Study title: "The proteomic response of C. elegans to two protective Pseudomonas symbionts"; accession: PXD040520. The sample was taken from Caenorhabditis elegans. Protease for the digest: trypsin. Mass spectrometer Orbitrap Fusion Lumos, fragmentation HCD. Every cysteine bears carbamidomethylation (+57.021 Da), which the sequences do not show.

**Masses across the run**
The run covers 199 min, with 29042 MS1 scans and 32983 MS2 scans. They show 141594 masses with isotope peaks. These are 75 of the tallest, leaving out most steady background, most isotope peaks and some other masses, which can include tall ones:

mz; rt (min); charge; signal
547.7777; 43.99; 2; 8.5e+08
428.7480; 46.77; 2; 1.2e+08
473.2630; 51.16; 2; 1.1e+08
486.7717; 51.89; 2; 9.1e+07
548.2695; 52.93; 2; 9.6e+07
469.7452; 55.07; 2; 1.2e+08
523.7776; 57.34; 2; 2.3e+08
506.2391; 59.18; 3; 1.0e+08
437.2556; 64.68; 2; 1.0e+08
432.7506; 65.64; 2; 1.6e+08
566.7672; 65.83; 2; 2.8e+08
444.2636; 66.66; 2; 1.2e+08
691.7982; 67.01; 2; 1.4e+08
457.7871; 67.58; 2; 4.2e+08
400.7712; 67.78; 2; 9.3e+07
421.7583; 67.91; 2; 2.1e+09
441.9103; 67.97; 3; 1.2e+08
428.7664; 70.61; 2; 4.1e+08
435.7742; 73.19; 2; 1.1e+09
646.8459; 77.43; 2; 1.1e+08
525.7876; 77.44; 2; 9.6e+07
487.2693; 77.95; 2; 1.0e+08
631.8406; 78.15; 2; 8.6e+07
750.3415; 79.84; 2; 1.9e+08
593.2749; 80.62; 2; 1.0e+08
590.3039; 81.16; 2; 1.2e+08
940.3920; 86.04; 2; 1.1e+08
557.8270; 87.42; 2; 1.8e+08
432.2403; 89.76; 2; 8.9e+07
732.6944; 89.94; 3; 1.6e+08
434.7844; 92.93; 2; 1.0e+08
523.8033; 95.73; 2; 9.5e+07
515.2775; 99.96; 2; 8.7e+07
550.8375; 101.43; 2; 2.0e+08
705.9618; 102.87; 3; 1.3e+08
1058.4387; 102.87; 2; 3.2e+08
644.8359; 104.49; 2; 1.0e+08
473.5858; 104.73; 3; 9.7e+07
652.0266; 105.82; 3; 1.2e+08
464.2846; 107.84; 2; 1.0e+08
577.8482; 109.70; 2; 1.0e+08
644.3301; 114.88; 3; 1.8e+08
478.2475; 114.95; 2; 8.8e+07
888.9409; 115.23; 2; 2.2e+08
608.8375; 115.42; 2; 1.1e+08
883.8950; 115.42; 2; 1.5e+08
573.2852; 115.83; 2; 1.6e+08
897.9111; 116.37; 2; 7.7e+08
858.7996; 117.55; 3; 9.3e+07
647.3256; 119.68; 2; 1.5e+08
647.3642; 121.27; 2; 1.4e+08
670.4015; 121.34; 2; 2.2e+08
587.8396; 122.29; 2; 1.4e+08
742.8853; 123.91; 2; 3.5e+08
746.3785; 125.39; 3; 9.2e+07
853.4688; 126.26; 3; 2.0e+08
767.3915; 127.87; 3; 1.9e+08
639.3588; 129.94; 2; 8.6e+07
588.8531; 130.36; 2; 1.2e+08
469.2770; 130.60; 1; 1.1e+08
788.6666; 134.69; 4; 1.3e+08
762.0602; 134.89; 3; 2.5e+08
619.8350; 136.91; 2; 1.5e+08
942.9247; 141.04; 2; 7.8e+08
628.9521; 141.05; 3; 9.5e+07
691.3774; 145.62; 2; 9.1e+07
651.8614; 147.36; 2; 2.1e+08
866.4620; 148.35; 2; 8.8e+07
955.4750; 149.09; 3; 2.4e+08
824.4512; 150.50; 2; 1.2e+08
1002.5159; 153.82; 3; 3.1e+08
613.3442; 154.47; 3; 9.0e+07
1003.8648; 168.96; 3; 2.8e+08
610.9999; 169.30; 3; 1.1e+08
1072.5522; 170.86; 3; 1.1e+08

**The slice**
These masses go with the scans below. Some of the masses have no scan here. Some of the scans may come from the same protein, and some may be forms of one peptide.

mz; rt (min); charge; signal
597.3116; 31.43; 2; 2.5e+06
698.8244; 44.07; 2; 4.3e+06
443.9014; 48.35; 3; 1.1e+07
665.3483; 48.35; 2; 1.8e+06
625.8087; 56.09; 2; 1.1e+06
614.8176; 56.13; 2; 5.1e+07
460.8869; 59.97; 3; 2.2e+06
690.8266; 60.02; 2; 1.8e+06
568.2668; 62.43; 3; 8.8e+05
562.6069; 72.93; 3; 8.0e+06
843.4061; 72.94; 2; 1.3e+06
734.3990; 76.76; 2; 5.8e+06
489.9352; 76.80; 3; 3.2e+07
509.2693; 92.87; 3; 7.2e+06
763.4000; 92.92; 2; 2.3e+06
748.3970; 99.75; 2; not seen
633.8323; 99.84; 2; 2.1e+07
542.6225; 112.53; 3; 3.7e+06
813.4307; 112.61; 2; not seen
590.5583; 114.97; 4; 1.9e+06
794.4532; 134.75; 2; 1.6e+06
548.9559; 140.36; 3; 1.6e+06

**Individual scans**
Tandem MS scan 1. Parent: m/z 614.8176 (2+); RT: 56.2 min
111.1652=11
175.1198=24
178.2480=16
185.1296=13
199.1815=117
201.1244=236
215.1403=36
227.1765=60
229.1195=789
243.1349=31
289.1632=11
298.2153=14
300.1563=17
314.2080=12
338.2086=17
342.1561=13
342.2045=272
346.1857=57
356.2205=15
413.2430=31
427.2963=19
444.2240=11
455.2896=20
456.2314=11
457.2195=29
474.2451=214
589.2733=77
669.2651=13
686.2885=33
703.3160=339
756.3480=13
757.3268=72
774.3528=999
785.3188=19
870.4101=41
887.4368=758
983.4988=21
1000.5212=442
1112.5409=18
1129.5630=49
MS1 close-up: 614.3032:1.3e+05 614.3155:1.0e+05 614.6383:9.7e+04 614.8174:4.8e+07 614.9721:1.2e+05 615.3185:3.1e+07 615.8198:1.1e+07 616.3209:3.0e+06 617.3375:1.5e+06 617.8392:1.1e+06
Assignments:
175.1198 → y1
185.1296 → internal IA
199.1815 → internal II-CO
201.1244 → a2
215.1403 → internal EI-CO
227.1765 → internal II
229.1195 → b2
243.1349 → internal EI
289.1632 → y2
298.2153 → internal IIA
314.2080 → a3
338.2086 → internal EII-H2O
342.2045 → b3
346.1857 → y3
356.2205 → internal EII
427.2963 → a4
444.2240 → y8++
455.2896 → b4
456.2314 → y4-H2O
457.2195 → y4-NH3
474.2451 → y4
589.2733 → y5
686.2885 → y6-NH3
703.3160 → y6
756.3480 → y7-H2O
757.3268 → y7-NH3
774.3528 → y7
870.4101 → y8-NH3
887.4368 → y8
983.4988 → y9-NH3
1000.5212 → y9
1112.5409 → y10-NH3
1129.5630 → y10
Sequences that fit:
1. VEIIANDQGNR	99%

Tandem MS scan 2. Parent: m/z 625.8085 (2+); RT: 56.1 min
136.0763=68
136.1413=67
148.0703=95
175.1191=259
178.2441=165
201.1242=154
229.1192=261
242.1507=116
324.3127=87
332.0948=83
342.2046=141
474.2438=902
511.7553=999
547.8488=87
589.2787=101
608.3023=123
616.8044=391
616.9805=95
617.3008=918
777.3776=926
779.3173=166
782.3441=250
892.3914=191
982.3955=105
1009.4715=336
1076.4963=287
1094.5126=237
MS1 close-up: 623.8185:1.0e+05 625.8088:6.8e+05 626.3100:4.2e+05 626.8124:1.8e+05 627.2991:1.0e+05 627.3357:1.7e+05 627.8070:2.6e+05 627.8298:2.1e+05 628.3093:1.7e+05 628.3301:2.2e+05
Assignments: nothing assigned
Sequences that fit: no reliable match

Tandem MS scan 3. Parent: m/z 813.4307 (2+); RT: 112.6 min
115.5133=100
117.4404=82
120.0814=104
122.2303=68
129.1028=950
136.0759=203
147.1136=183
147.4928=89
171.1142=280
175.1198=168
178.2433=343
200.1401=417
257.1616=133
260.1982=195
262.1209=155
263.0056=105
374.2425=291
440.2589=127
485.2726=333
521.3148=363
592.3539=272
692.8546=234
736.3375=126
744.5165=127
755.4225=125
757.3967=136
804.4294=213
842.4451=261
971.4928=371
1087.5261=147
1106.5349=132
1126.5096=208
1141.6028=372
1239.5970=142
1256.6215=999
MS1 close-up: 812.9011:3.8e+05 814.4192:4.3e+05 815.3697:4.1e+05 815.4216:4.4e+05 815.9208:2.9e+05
Assignments:
120.0814 → imm F
129.1028 → y1-H2O
136.0759 → imm Y
147.1136 → y1
171.1142 → b2
200.1401 → internal AK
257.1616 → internal GAK
260.1982 → y2
262.1209 → internal FN
374.2425 → y3
485.2726 → b5
521.3148 → y4
592.3539 → y5
692.8546 → y12++
755.4225 → y6
804.4294 → p-H2O++
842.4451 → y7
971.4928 → y8
1141.6028 → y10
1239.5970 → y11-NH3
1256.6215 → y11
Sequences that fit:
1. IGAKN(+0.98)GLESYAFNLK	99%

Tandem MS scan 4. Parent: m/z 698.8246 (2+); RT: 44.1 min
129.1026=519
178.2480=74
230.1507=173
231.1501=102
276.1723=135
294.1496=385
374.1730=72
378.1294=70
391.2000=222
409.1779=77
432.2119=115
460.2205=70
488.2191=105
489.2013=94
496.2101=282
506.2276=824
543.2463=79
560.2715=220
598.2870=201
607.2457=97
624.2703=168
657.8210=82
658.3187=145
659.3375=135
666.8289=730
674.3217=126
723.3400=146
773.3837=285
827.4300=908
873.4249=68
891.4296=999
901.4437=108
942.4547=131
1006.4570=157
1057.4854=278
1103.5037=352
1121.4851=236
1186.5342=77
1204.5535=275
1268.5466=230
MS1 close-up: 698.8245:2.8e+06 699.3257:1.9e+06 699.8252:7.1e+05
Assignments:
129.1026 → y1-H2O
230.1507 → y2-CH4SO
276.1723 → b2
294.1496 → y2
374.1730 → b3-NH3
378.1294 → internal FDD
391.2000 → b3
409.1779 → y3
432.2119 → y4-CH4SO
488.2191 → b4-H2O
489.2013 → b4-NH3
496.2101 → y4
506.2276 → b4
543.2463 → b10-H2O++
560.2715 → y5-CH4SO
598.2870 → internal PAVQSD
607.2457 → y5-NH3
624.2703 → y5
659.3375 → y6-CH4SO
666.8289 → p-CH4SO++
674.3217 → b6
723.3400 → y6
773.3837 → b7
827.4300 → y8-CH4SO
873.4249 → y8-H2O
891.4296 → y8
901.4437 → b8
942.4547 → y9-CH4SO
1006.4570 → y9
1057.4854 → y10-CH4SO
1103.5037 → b10
1121.4851 → y10
1204.5535 → y11-CH4SO
1268.5466 → y11
Sequences that fit:
1. KFDDPAVQSDM(+15.99)K	99%

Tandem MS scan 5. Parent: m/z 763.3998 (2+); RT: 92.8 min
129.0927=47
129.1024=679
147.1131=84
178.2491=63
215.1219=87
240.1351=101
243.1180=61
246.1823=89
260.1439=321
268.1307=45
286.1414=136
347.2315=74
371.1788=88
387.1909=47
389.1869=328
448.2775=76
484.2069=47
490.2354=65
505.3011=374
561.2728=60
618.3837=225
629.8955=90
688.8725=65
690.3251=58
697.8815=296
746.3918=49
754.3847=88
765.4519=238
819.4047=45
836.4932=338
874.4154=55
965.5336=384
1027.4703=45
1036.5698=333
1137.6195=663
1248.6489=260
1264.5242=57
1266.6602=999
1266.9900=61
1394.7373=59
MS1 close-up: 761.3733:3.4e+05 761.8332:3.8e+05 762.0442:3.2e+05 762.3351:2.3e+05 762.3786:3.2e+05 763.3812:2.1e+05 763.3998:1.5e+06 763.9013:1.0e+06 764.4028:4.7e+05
Assignments:
129.1024 → y1-H2O
147.1131 → y1
243.1180 → b2-NH3
246.1823 → y2
260.1439 → b2
347.2315 → y3
371.1788 → b3-H2O
389.1869 → b3
448.2775 → y4
490.2354 → b4
505.3011 → y5
561.2728 → b5
618.3837 → y6
688.8725 → y13-H2O++
697.8815 → y13++
765.4519 → y7
836.4932 → y8
965.5336 → y9
1036.5698 → y10
1137.6195 → y11
1248.6489 → y12-H2O
1266.6602 → y12
Sequences that fit:
1. MKETAEAFLGTTVK	99%

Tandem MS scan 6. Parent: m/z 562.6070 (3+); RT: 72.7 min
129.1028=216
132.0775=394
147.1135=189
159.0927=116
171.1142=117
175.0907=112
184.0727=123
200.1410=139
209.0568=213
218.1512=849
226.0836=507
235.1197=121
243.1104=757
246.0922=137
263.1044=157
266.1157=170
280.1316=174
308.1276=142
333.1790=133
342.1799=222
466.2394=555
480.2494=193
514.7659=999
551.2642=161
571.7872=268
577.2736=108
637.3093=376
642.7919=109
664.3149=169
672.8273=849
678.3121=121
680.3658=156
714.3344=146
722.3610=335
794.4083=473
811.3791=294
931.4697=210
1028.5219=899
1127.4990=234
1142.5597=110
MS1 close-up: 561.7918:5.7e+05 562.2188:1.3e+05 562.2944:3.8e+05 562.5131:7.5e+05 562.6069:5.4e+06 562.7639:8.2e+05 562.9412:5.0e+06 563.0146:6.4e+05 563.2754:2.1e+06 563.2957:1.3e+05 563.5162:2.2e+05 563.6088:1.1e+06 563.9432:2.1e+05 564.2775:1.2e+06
Assignments:
129.1028 → y1-H2O
147.1135 → y1
171.1142 → internal VA
200.1410 → y2-H2O
218.1512 → y2
226.0836 → b2-NH3
235.1197 → internal PH
243.1104 → b2
246.0922 → internal MN
263.1044 → internal FD
333.1790 → y3
342.1799 → b3
466.2394 → y8++
480.2494 → y4
514.7659 → y9++
571.7872 → y10++
637.3093 → y11++
664.3149 → y12-NH3++
672.8273 → y12++
680.3658 → y6
722.3610 → y13++
794.4083 → y7
931.4697 → y8
1028.5219 → y9
1142.5597 → y10
Sequences that fit:
1. NQVAMNPHNTVFDAK	99%

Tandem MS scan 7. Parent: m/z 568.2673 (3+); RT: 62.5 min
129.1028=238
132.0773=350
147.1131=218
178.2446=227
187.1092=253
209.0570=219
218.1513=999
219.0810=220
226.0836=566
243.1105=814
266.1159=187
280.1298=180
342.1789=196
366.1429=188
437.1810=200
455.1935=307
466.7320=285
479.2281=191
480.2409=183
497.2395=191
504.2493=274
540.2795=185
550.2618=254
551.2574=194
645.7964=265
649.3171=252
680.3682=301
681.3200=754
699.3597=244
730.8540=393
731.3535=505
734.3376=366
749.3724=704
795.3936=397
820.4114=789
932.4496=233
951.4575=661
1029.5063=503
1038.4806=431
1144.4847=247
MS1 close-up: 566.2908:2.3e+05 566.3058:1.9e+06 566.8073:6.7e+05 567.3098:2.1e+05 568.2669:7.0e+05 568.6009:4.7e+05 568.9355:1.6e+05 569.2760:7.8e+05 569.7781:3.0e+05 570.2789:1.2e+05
Against scan 6, the neutral mass is about 16.98 Da heavier. Recurring here: that scan's b2, b3, y1, y2, y4 and y6. Moved by the same mass, divided by the ion's charge: that scan's y11++ to 645.7964, y12++ to 681.3200, y13++ to 730.8540.
Assignments:
129.1028 → y1-H2O
147.1131 → y1
218.1513 → y2
219.0810 → internal AM(+15.99)
226.0836 → b2-NH3
243.1105 → b2
342.1789 → b3
466.7320 → y8++
480.2409 → y4
550.2618 → internal PHN(+0.98)TV
645.7964 → y11++
649.3171 → y12-CH4SO++
680.3682 → y6
681.3200 → y12++
730.8540 → y13++
731.3535 → y13++ isotope
734.3376 → b13-H2O++
795.3936 → y7
932.4496 → y8
1029.5063 → y9
Sequences that fit:
1. NQVAM(+15.99)NPHN(+0.98)TVFDAK	99%

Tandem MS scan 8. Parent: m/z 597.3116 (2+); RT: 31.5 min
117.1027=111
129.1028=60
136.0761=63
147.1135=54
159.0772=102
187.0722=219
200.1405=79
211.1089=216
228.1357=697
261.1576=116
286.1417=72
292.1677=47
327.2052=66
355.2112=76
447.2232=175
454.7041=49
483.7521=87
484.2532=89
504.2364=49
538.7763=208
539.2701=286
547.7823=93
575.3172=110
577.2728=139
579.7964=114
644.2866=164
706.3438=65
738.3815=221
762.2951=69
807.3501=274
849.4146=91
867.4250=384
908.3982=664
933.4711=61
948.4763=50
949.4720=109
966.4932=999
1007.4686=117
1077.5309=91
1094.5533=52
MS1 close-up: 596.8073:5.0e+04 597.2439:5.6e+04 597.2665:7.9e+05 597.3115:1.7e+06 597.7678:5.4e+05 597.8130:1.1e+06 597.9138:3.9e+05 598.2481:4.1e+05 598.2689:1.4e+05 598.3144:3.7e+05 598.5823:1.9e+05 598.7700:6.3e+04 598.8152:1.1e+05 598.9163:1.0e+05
Assignments:
129.1028 → y1-H2O
136.0761 → imm Y
147.1135 → y1
200.1405 → a2
211.1089 → b2-NH3
228.1357 → b2
261.1576 → y2
292.1677 → internal YK
327.2052 → b3
447.2232 → y4
483.7521 → y8++
538.7763 → y9-H2O++
539.2701 → y9-NH3++
547.7823 → y9++
575.3172 → y5
738.3815 → y6
849.4146 → y7-H2O
867.4250 → y7
933.4711 → b8
948.4763 → y8-H2O
949.4720 → y8-NH3
966.4932 → y8
1077.5309 → y9-NH3
1094.5533 → y9
Sequences that fit:
1. VQVEYKGENK	99%
Another precursor seems to contribute: DAVTYCEHAK, charge 2, m/z 597.27; its peaks: b2 187.0722, b3 286.1417, y3 355.2112, y4 484.2532, y5 644.2866, y6 807.3501, y7 908.3982, y8 1007.4686

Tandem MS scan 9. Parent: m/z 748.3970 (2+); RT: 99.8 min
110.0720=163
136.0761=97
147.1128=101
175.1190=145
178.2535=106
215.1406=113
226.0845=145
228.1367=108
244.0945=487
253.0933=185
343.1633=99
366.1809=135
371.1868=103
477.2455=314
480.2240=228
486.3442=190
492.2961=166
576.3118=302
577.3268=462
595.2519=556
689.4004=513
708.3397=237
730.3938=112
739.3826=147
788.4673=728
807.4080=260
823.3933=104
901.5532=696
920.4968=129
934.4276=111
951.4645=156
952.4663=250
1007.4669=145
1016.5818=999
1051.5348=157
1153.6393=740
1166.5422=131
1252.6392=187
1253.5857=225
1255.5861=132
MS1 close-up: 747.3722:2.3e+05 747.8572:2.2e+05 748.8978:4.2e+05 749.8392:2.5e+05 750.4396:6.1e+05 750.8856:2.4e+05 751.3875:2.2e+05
Assignments:
110.0720 → imm H
175.1190 → y1
226.0845 → b2-H2O
228.1367 → internal QV
244.0945 → b2
253.0933 → internal HD
343.1633 → b3
366.1809 → internal HDI
477.2455 → y5
480.2240 → b4
576.3118 → y6
577.3268 → y11++
595.2519 → b5
689.4004 → y7
708.3397 → b6
788.4673 → y8
807.4080 → b7
901.5532 → y9
920.4968 → b8
1016.5818 → y10
1153.6393 → y11
Sequences that fit:
1. (+27.99)-SQVHDIVLVGGSTR	85%

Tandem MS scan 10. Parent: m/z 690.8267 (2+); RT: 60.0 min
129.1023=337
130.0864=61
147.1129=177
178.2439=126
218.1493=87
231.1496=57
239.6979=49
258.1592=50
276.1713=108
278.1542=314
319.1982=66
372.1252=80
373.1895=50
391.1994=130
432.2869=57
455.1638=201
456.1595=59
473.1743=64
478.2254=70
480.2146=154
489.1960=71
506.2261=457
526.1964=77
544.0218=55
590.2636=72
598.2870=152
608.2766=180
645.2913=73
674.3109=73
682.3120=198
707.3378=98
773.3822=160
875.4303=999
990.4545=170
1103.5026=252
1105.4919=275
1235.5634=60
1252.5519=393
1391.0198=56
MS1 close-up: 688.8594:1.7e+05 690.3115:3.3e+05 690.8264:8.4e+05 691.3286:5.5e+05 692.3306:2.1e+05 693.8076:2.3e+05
Against scan 4, the neutral mass is about 16.00 Da lighter. Shared peaks include that scan's b2, b3, b4, b6, b7 and b10. Moved by the same mass: that scan's y2 to 278.1542, y4 to 480.2146, y5 to 608.2766, y6 to 707.3378, y8 to 875.4303.
Assignments:
129.1023 → y1-H2O
130.0864 → y1-NH3
147.1129 → y1
258.1592 → b2-H2O
276.1713 → b2
278.1542 → y2
373.1895 → b3-H2O
391.1994 → b3
480.2146 → y4
489.1960 → b4-NH3
506.2261 → b4
590.2636 → y5-H2O
598.2870 → internal PAVQSD
608.2766 → y5
674.3109 → b6
682.3120 → p-NH3++
707.3378 → y6
773.3822 → b7
875.4303 → y8
990.4545 → y9
1103.5026 → b10
1105.4919 → y10
1252.5519 → y11
Sequences that fit:
1. KFDDPAVQSDMK	99%

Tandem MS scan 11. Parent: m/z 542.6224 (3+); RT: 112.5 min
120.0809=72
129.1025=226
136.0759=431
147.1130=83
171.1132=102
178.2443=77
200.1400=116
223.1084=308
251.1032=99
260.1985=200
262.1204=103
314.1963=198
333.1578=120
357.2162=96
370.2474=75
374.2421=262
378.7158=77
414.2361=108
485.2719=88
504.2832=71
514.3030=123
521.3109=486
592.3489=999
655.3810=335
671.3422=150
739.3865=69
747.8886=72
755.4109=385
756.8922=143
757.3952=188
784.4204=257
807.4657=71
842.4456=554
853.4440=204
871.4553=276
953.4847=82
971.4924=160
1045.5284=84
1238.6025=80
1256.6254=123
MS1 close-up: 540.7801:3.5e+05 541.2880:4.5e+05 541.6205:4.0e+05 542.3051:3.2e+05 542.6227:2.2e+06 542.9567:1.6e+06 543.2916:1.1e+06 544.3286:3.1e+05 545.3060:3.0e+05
The same neutral mass as scan 3, in a different charge state and at about the same time. Shared peaks include scan 3's y2, y3, y4, y5, y6, y7, y8 and y11.
Assignments:
120.0809 → imm F
129.1025 → y1-H2O
136.0759 → imm Y
147.1130 → y1
171.1132 → b2
200.1400 → internal AK
223.1084 → internal SY-CO
251.1032 → internal SY
260.1985 → y2
262.1204 → internal FN
333.1578 → internal AFN
357.2162 → y3-NH3
370.2474 → b4
374.2421 → y3
414.2361 → internal KN(+0.98)GL
485.2719 → b5
504.2832 → y4-NH3
521.3109 → y4
592.3489 → y5
655.3810 → b7
747.8886 → y14-H2O++
755.4109 → y6
756.8922 → y14++
757.3952 → y14++ isotope
784.4204 → b8
842.4456 → y7
853.4440 → b9-H2O
871.4553 → b9
953.4847 → y8-H2O
971.4924 → y8
1238.6025 → y11-H2O
1256.6254 → y11
Sequences that fit:
1. IGAKN(+0.98)GLESYAFNLK	98%

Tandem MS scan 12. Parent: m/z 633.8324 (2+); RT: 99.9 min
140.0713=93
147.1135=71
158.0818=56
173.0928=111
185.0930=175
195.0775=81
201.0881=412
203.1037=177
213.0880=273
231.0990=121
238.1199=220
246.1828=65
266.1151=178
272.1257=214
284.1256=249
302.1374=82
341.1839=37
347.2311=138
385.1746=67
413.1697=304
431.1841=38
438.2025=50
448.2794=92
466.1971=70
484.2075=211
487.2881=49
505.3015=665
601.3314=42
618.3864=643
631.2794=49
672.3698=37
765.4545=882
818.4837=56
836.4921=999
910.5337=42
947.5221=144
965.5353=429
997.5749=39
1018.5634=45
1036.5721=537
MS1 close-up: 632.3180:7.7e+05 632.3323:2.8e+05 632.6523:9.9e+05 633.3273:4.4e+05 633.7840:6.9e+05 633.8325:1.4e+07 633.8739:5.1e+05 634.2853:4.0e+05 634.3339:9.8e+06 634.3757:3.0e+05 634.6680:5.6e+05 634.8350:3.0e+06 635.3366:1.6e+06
Against scan 5, this peptide measures about 259.13 Da lighter. The peaks in common include scan 5's y3, y4, y5, y6, y7, y8, y9 and y10. Shifted by that mass: that scan's b4 to 231.0990 (b2 here), b5 to 302.1374 (b3 here).
Assignments:
147.1135 → y1
173.0928 → internal TA
201.0881 → internal AE
203.1037 → a2
213.0880 → b2-H2O
231.0990 → b2
246.1828 → y2
272.1257 → internal AEA
284.1256 → b3-H2O
302.1374 → b3
347.2311 → y3
413.1697 → b4-H2O
431.1841 → b4
448.2794 → y4
484.2075 → b5-H2O
487.2881 → y5-H2O
505.3015 → y5
618.3864 → y6
631.2794 → b6-H2O
765.4545 → y7
818.4837 → y8-H2O
836.4921 → y8
947.5221 → y9-H2O
965.5353 → y9
1018.5634 → y10-H2O
1036.5721 → y10
Sequences that fit:
1. ETAEAFLGTTVK	99%

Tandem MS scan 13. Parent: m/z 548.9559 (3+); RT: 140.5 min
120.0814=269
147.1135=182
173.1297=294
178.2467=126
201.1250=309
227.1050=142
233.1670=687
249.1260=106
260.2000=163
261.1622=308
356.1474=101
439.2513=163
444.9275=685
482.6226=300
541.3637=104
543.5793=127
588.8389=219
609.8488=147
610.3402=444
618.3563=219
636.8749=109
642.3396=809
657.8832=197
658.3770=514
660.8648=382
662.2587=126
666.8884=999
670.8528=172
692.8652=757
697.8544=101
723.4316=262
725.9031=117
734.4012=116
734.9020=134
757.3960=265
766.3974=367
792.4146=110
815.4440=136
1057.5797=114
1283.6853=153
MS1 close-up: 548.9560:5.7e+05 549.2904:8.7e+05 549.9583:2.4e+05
Assignments:
120.0814 → imm F
147.1135 → y1
233.1670 → a2
260.2000 → y2
261.1622 → b2
610.3402 → y11-CH4SO++
642.3396 → y11++
660.8648 → y12-CH4SO++
692.8652 → y12++
734.4012 → y13-CH4SO++
734.9020 → y13-CH4SO++ isotope
757.3960 → y13-H2O++
766.3974 → y13++
1283.6853 → y11
Sequences that fit:
1. IFTPEEISSM(+15.99)VLLK plus a sodium ion in place of a proton (+21.982 Da), site not determined	40%

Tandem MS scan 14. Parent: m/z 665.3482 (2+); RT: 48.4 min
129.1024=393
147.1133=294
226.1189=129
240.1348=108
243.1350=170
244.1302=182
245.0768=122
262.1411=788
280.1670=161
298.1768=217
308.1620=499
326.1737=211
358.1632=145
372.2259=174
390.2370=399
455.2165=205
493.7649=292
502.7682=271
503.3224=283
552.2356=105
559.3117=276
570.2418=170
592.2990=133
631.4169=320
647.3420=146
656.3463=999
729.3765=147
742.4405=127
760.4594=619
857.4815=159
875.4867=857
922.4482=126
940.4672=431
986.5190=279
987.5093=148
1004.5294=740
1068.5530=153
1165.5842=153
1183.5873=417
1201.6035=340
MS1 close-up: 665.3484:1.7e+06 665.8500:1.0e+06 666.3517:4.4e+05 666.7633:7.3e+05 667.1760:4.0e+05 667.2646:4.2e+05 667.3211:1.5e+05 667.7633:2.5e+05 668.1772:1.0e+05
Assignments:
129.1024 → y1-H2O
147.1133 → y1
243.1350 → internal IE
244.1302 → y2-H2O
245.0768 → internal ED
262.1411 → y2
298.1768 → a3
308.1620 → b3-H2O
326.1737 → b3
358.1632 → internal IED
372.2259 → y3-H2O
390.2370 → y3
455.2165 → b4
493.7649 → y8-H2O++
502.7682 → y8++
503.3224 → y4
552.2356 → b5-H2O
559.3117 → y9++
570.2418 → b5
592.2990 → b10++
631.4169 → y5
656.3463 → p-H2O++
760.4594 → y6
857.4815 → y7-H2O
875.4867 → y7
922.4482 → b8-H2O
940.4672 → b8
986.5190 → y8-H2O
987.5093 → y8-NH3
1004.5294 → y8
1068.5530 → b9
1165.5842 → b10-H2O
1183.5873 → b10
Sequences that fit:
1. (-17.03)-QTIEDEKLKDK	99%

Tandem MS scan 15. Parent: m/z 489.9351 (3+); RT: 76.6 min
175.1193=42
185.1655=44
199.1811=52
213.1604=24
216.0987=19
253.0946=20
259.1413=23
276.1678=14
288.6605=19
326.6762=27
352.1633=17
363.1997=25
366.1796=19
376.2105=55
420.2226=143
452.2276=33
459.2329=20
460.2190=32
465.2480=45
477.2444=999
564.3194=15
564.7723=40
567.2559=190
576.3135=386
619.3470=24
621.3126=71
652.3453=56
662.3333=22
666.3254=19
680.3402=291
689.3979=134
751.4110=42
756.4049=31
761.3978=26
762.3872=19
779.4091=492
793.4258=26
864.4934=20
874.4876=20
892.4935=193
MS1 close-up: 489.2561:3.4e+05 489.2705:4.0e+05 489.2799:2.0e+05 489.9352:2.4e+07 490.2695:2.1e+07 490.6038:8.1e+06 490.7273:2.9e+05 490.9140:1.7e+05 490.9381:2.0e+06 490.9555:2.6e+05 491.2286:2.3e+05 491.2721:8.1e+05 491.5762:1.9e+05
Relative to scan 9, the neutral mass is about 28.00 Da lighter. Shared peaks include scan 9's y1, y5, y6 and y7. Moved by the same mass: scan 9's b2 to 216.0987, b4 to 452.2276, b5 to 567.2559, b6 to 680.3402, b7 to 779.4091.
Assignments:
175.1193 → y1
185.1655 → internal IV-CO
213.1604 → internal IV
216.0987 → b2
253.0946 → internal HD
259.1413 → y2-NH3
276.1678 → y2
288.6605 → y6++
352.1633 → internal VHD
363.1997 → y3
366.1796 → internal HDI
420.2226 → y4
452.2276 → b4
459.2329 → y5-H2O
460.2190 → y5-NH3
465.2480 → internal VHDI
477.2444 → y5
567.2559 → b5
576.3135 → y6
652.3453 → a6
662.3333 → b6-H2O
680.3402 → b6
689.3979 → y7
751.4110 → a7
761.3978 → b7-H2O
762.3872 → b7-NH3
779.4091 → b7
864.4934 → a8
874.4876 → b8-H2O
892.4935 → b8
Sequences that fit:
1. SQVHDIVLVGGSTR	99%

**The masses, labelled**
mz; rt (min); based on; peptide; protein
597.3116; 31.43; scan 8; VQVEYKGENK; hsp-1
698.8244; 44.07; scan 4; KFDDPAVQSDM(+15.99)K; hsp-1
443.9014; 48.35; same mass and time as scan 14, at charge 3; (-17.03)-QTIEDEKLKDK; hsp-1
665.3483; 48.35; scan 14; (-17.03)-QTIEDEKLKDK; hsp-1
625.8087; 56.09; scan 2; unlabelled; -
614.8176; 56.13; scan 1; VEIIANDQGNR; hsp-1 (or a close relative)
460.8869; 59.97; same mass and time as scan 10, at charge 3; KFDDPAVQSDMK; hsp-1
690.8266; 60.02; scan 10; KFDDPAVQSDMK; hsp-1
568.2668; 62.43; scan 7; NQVAM(+15.99)NPHN(+0.98)TVFDAK; hsp-1
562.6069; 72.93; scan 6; NQVAMNPHNTVFDAK; hsp-1
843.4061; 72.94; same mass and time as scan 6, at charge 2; NQVAMNPHNTVFDAK; hsp-1
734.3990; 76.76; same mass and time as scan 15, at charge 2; SQVHDIVLVGGSTR; hsp-1
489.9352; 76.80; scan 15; SQVHDIVLVGGSTR; hsp-1
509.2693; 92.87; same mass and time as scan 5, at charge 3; MKETAEAFLGTTVK; hsp-1
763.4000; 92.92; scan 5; MKETAEAFLGTTVK; hsp-1
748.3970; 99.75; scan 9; (+27.99)-SQVHDIVLVGGSTR; hsp-1
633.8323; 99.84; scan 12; ETAEAFLGTTVK; hsp-1
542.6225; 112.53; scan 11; IGAKN(+0.98)GLESYAFNLK; hsp-1
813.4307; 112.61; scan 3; IGAKN(+0.98)GLESYAFNLK; hsp-1
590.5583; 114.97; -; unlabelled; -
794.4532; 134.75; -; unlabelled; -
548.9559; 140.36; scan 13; IFTPEEISSM(+15.99)VLLK, carrying a sodium ion in place of a proton (+21.982 Da) at an undetermined site (only a guess); hsp-1, if the peptide is right

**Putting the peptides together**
- Scans 1, 3, 4, 5, 6, 7, 8, 9, 10, 11, 12, 14 and 15: 9 peptides of Heat shock protein hsp-1 (hsp-1, P09446). These scans cover residues 26-36, 57-71, 77-88, 104-113, 128-141, 330-343 and 537-562 of its 640 residues. 1 of the peptides could also come from a close relative. Scan 13 may belong here too.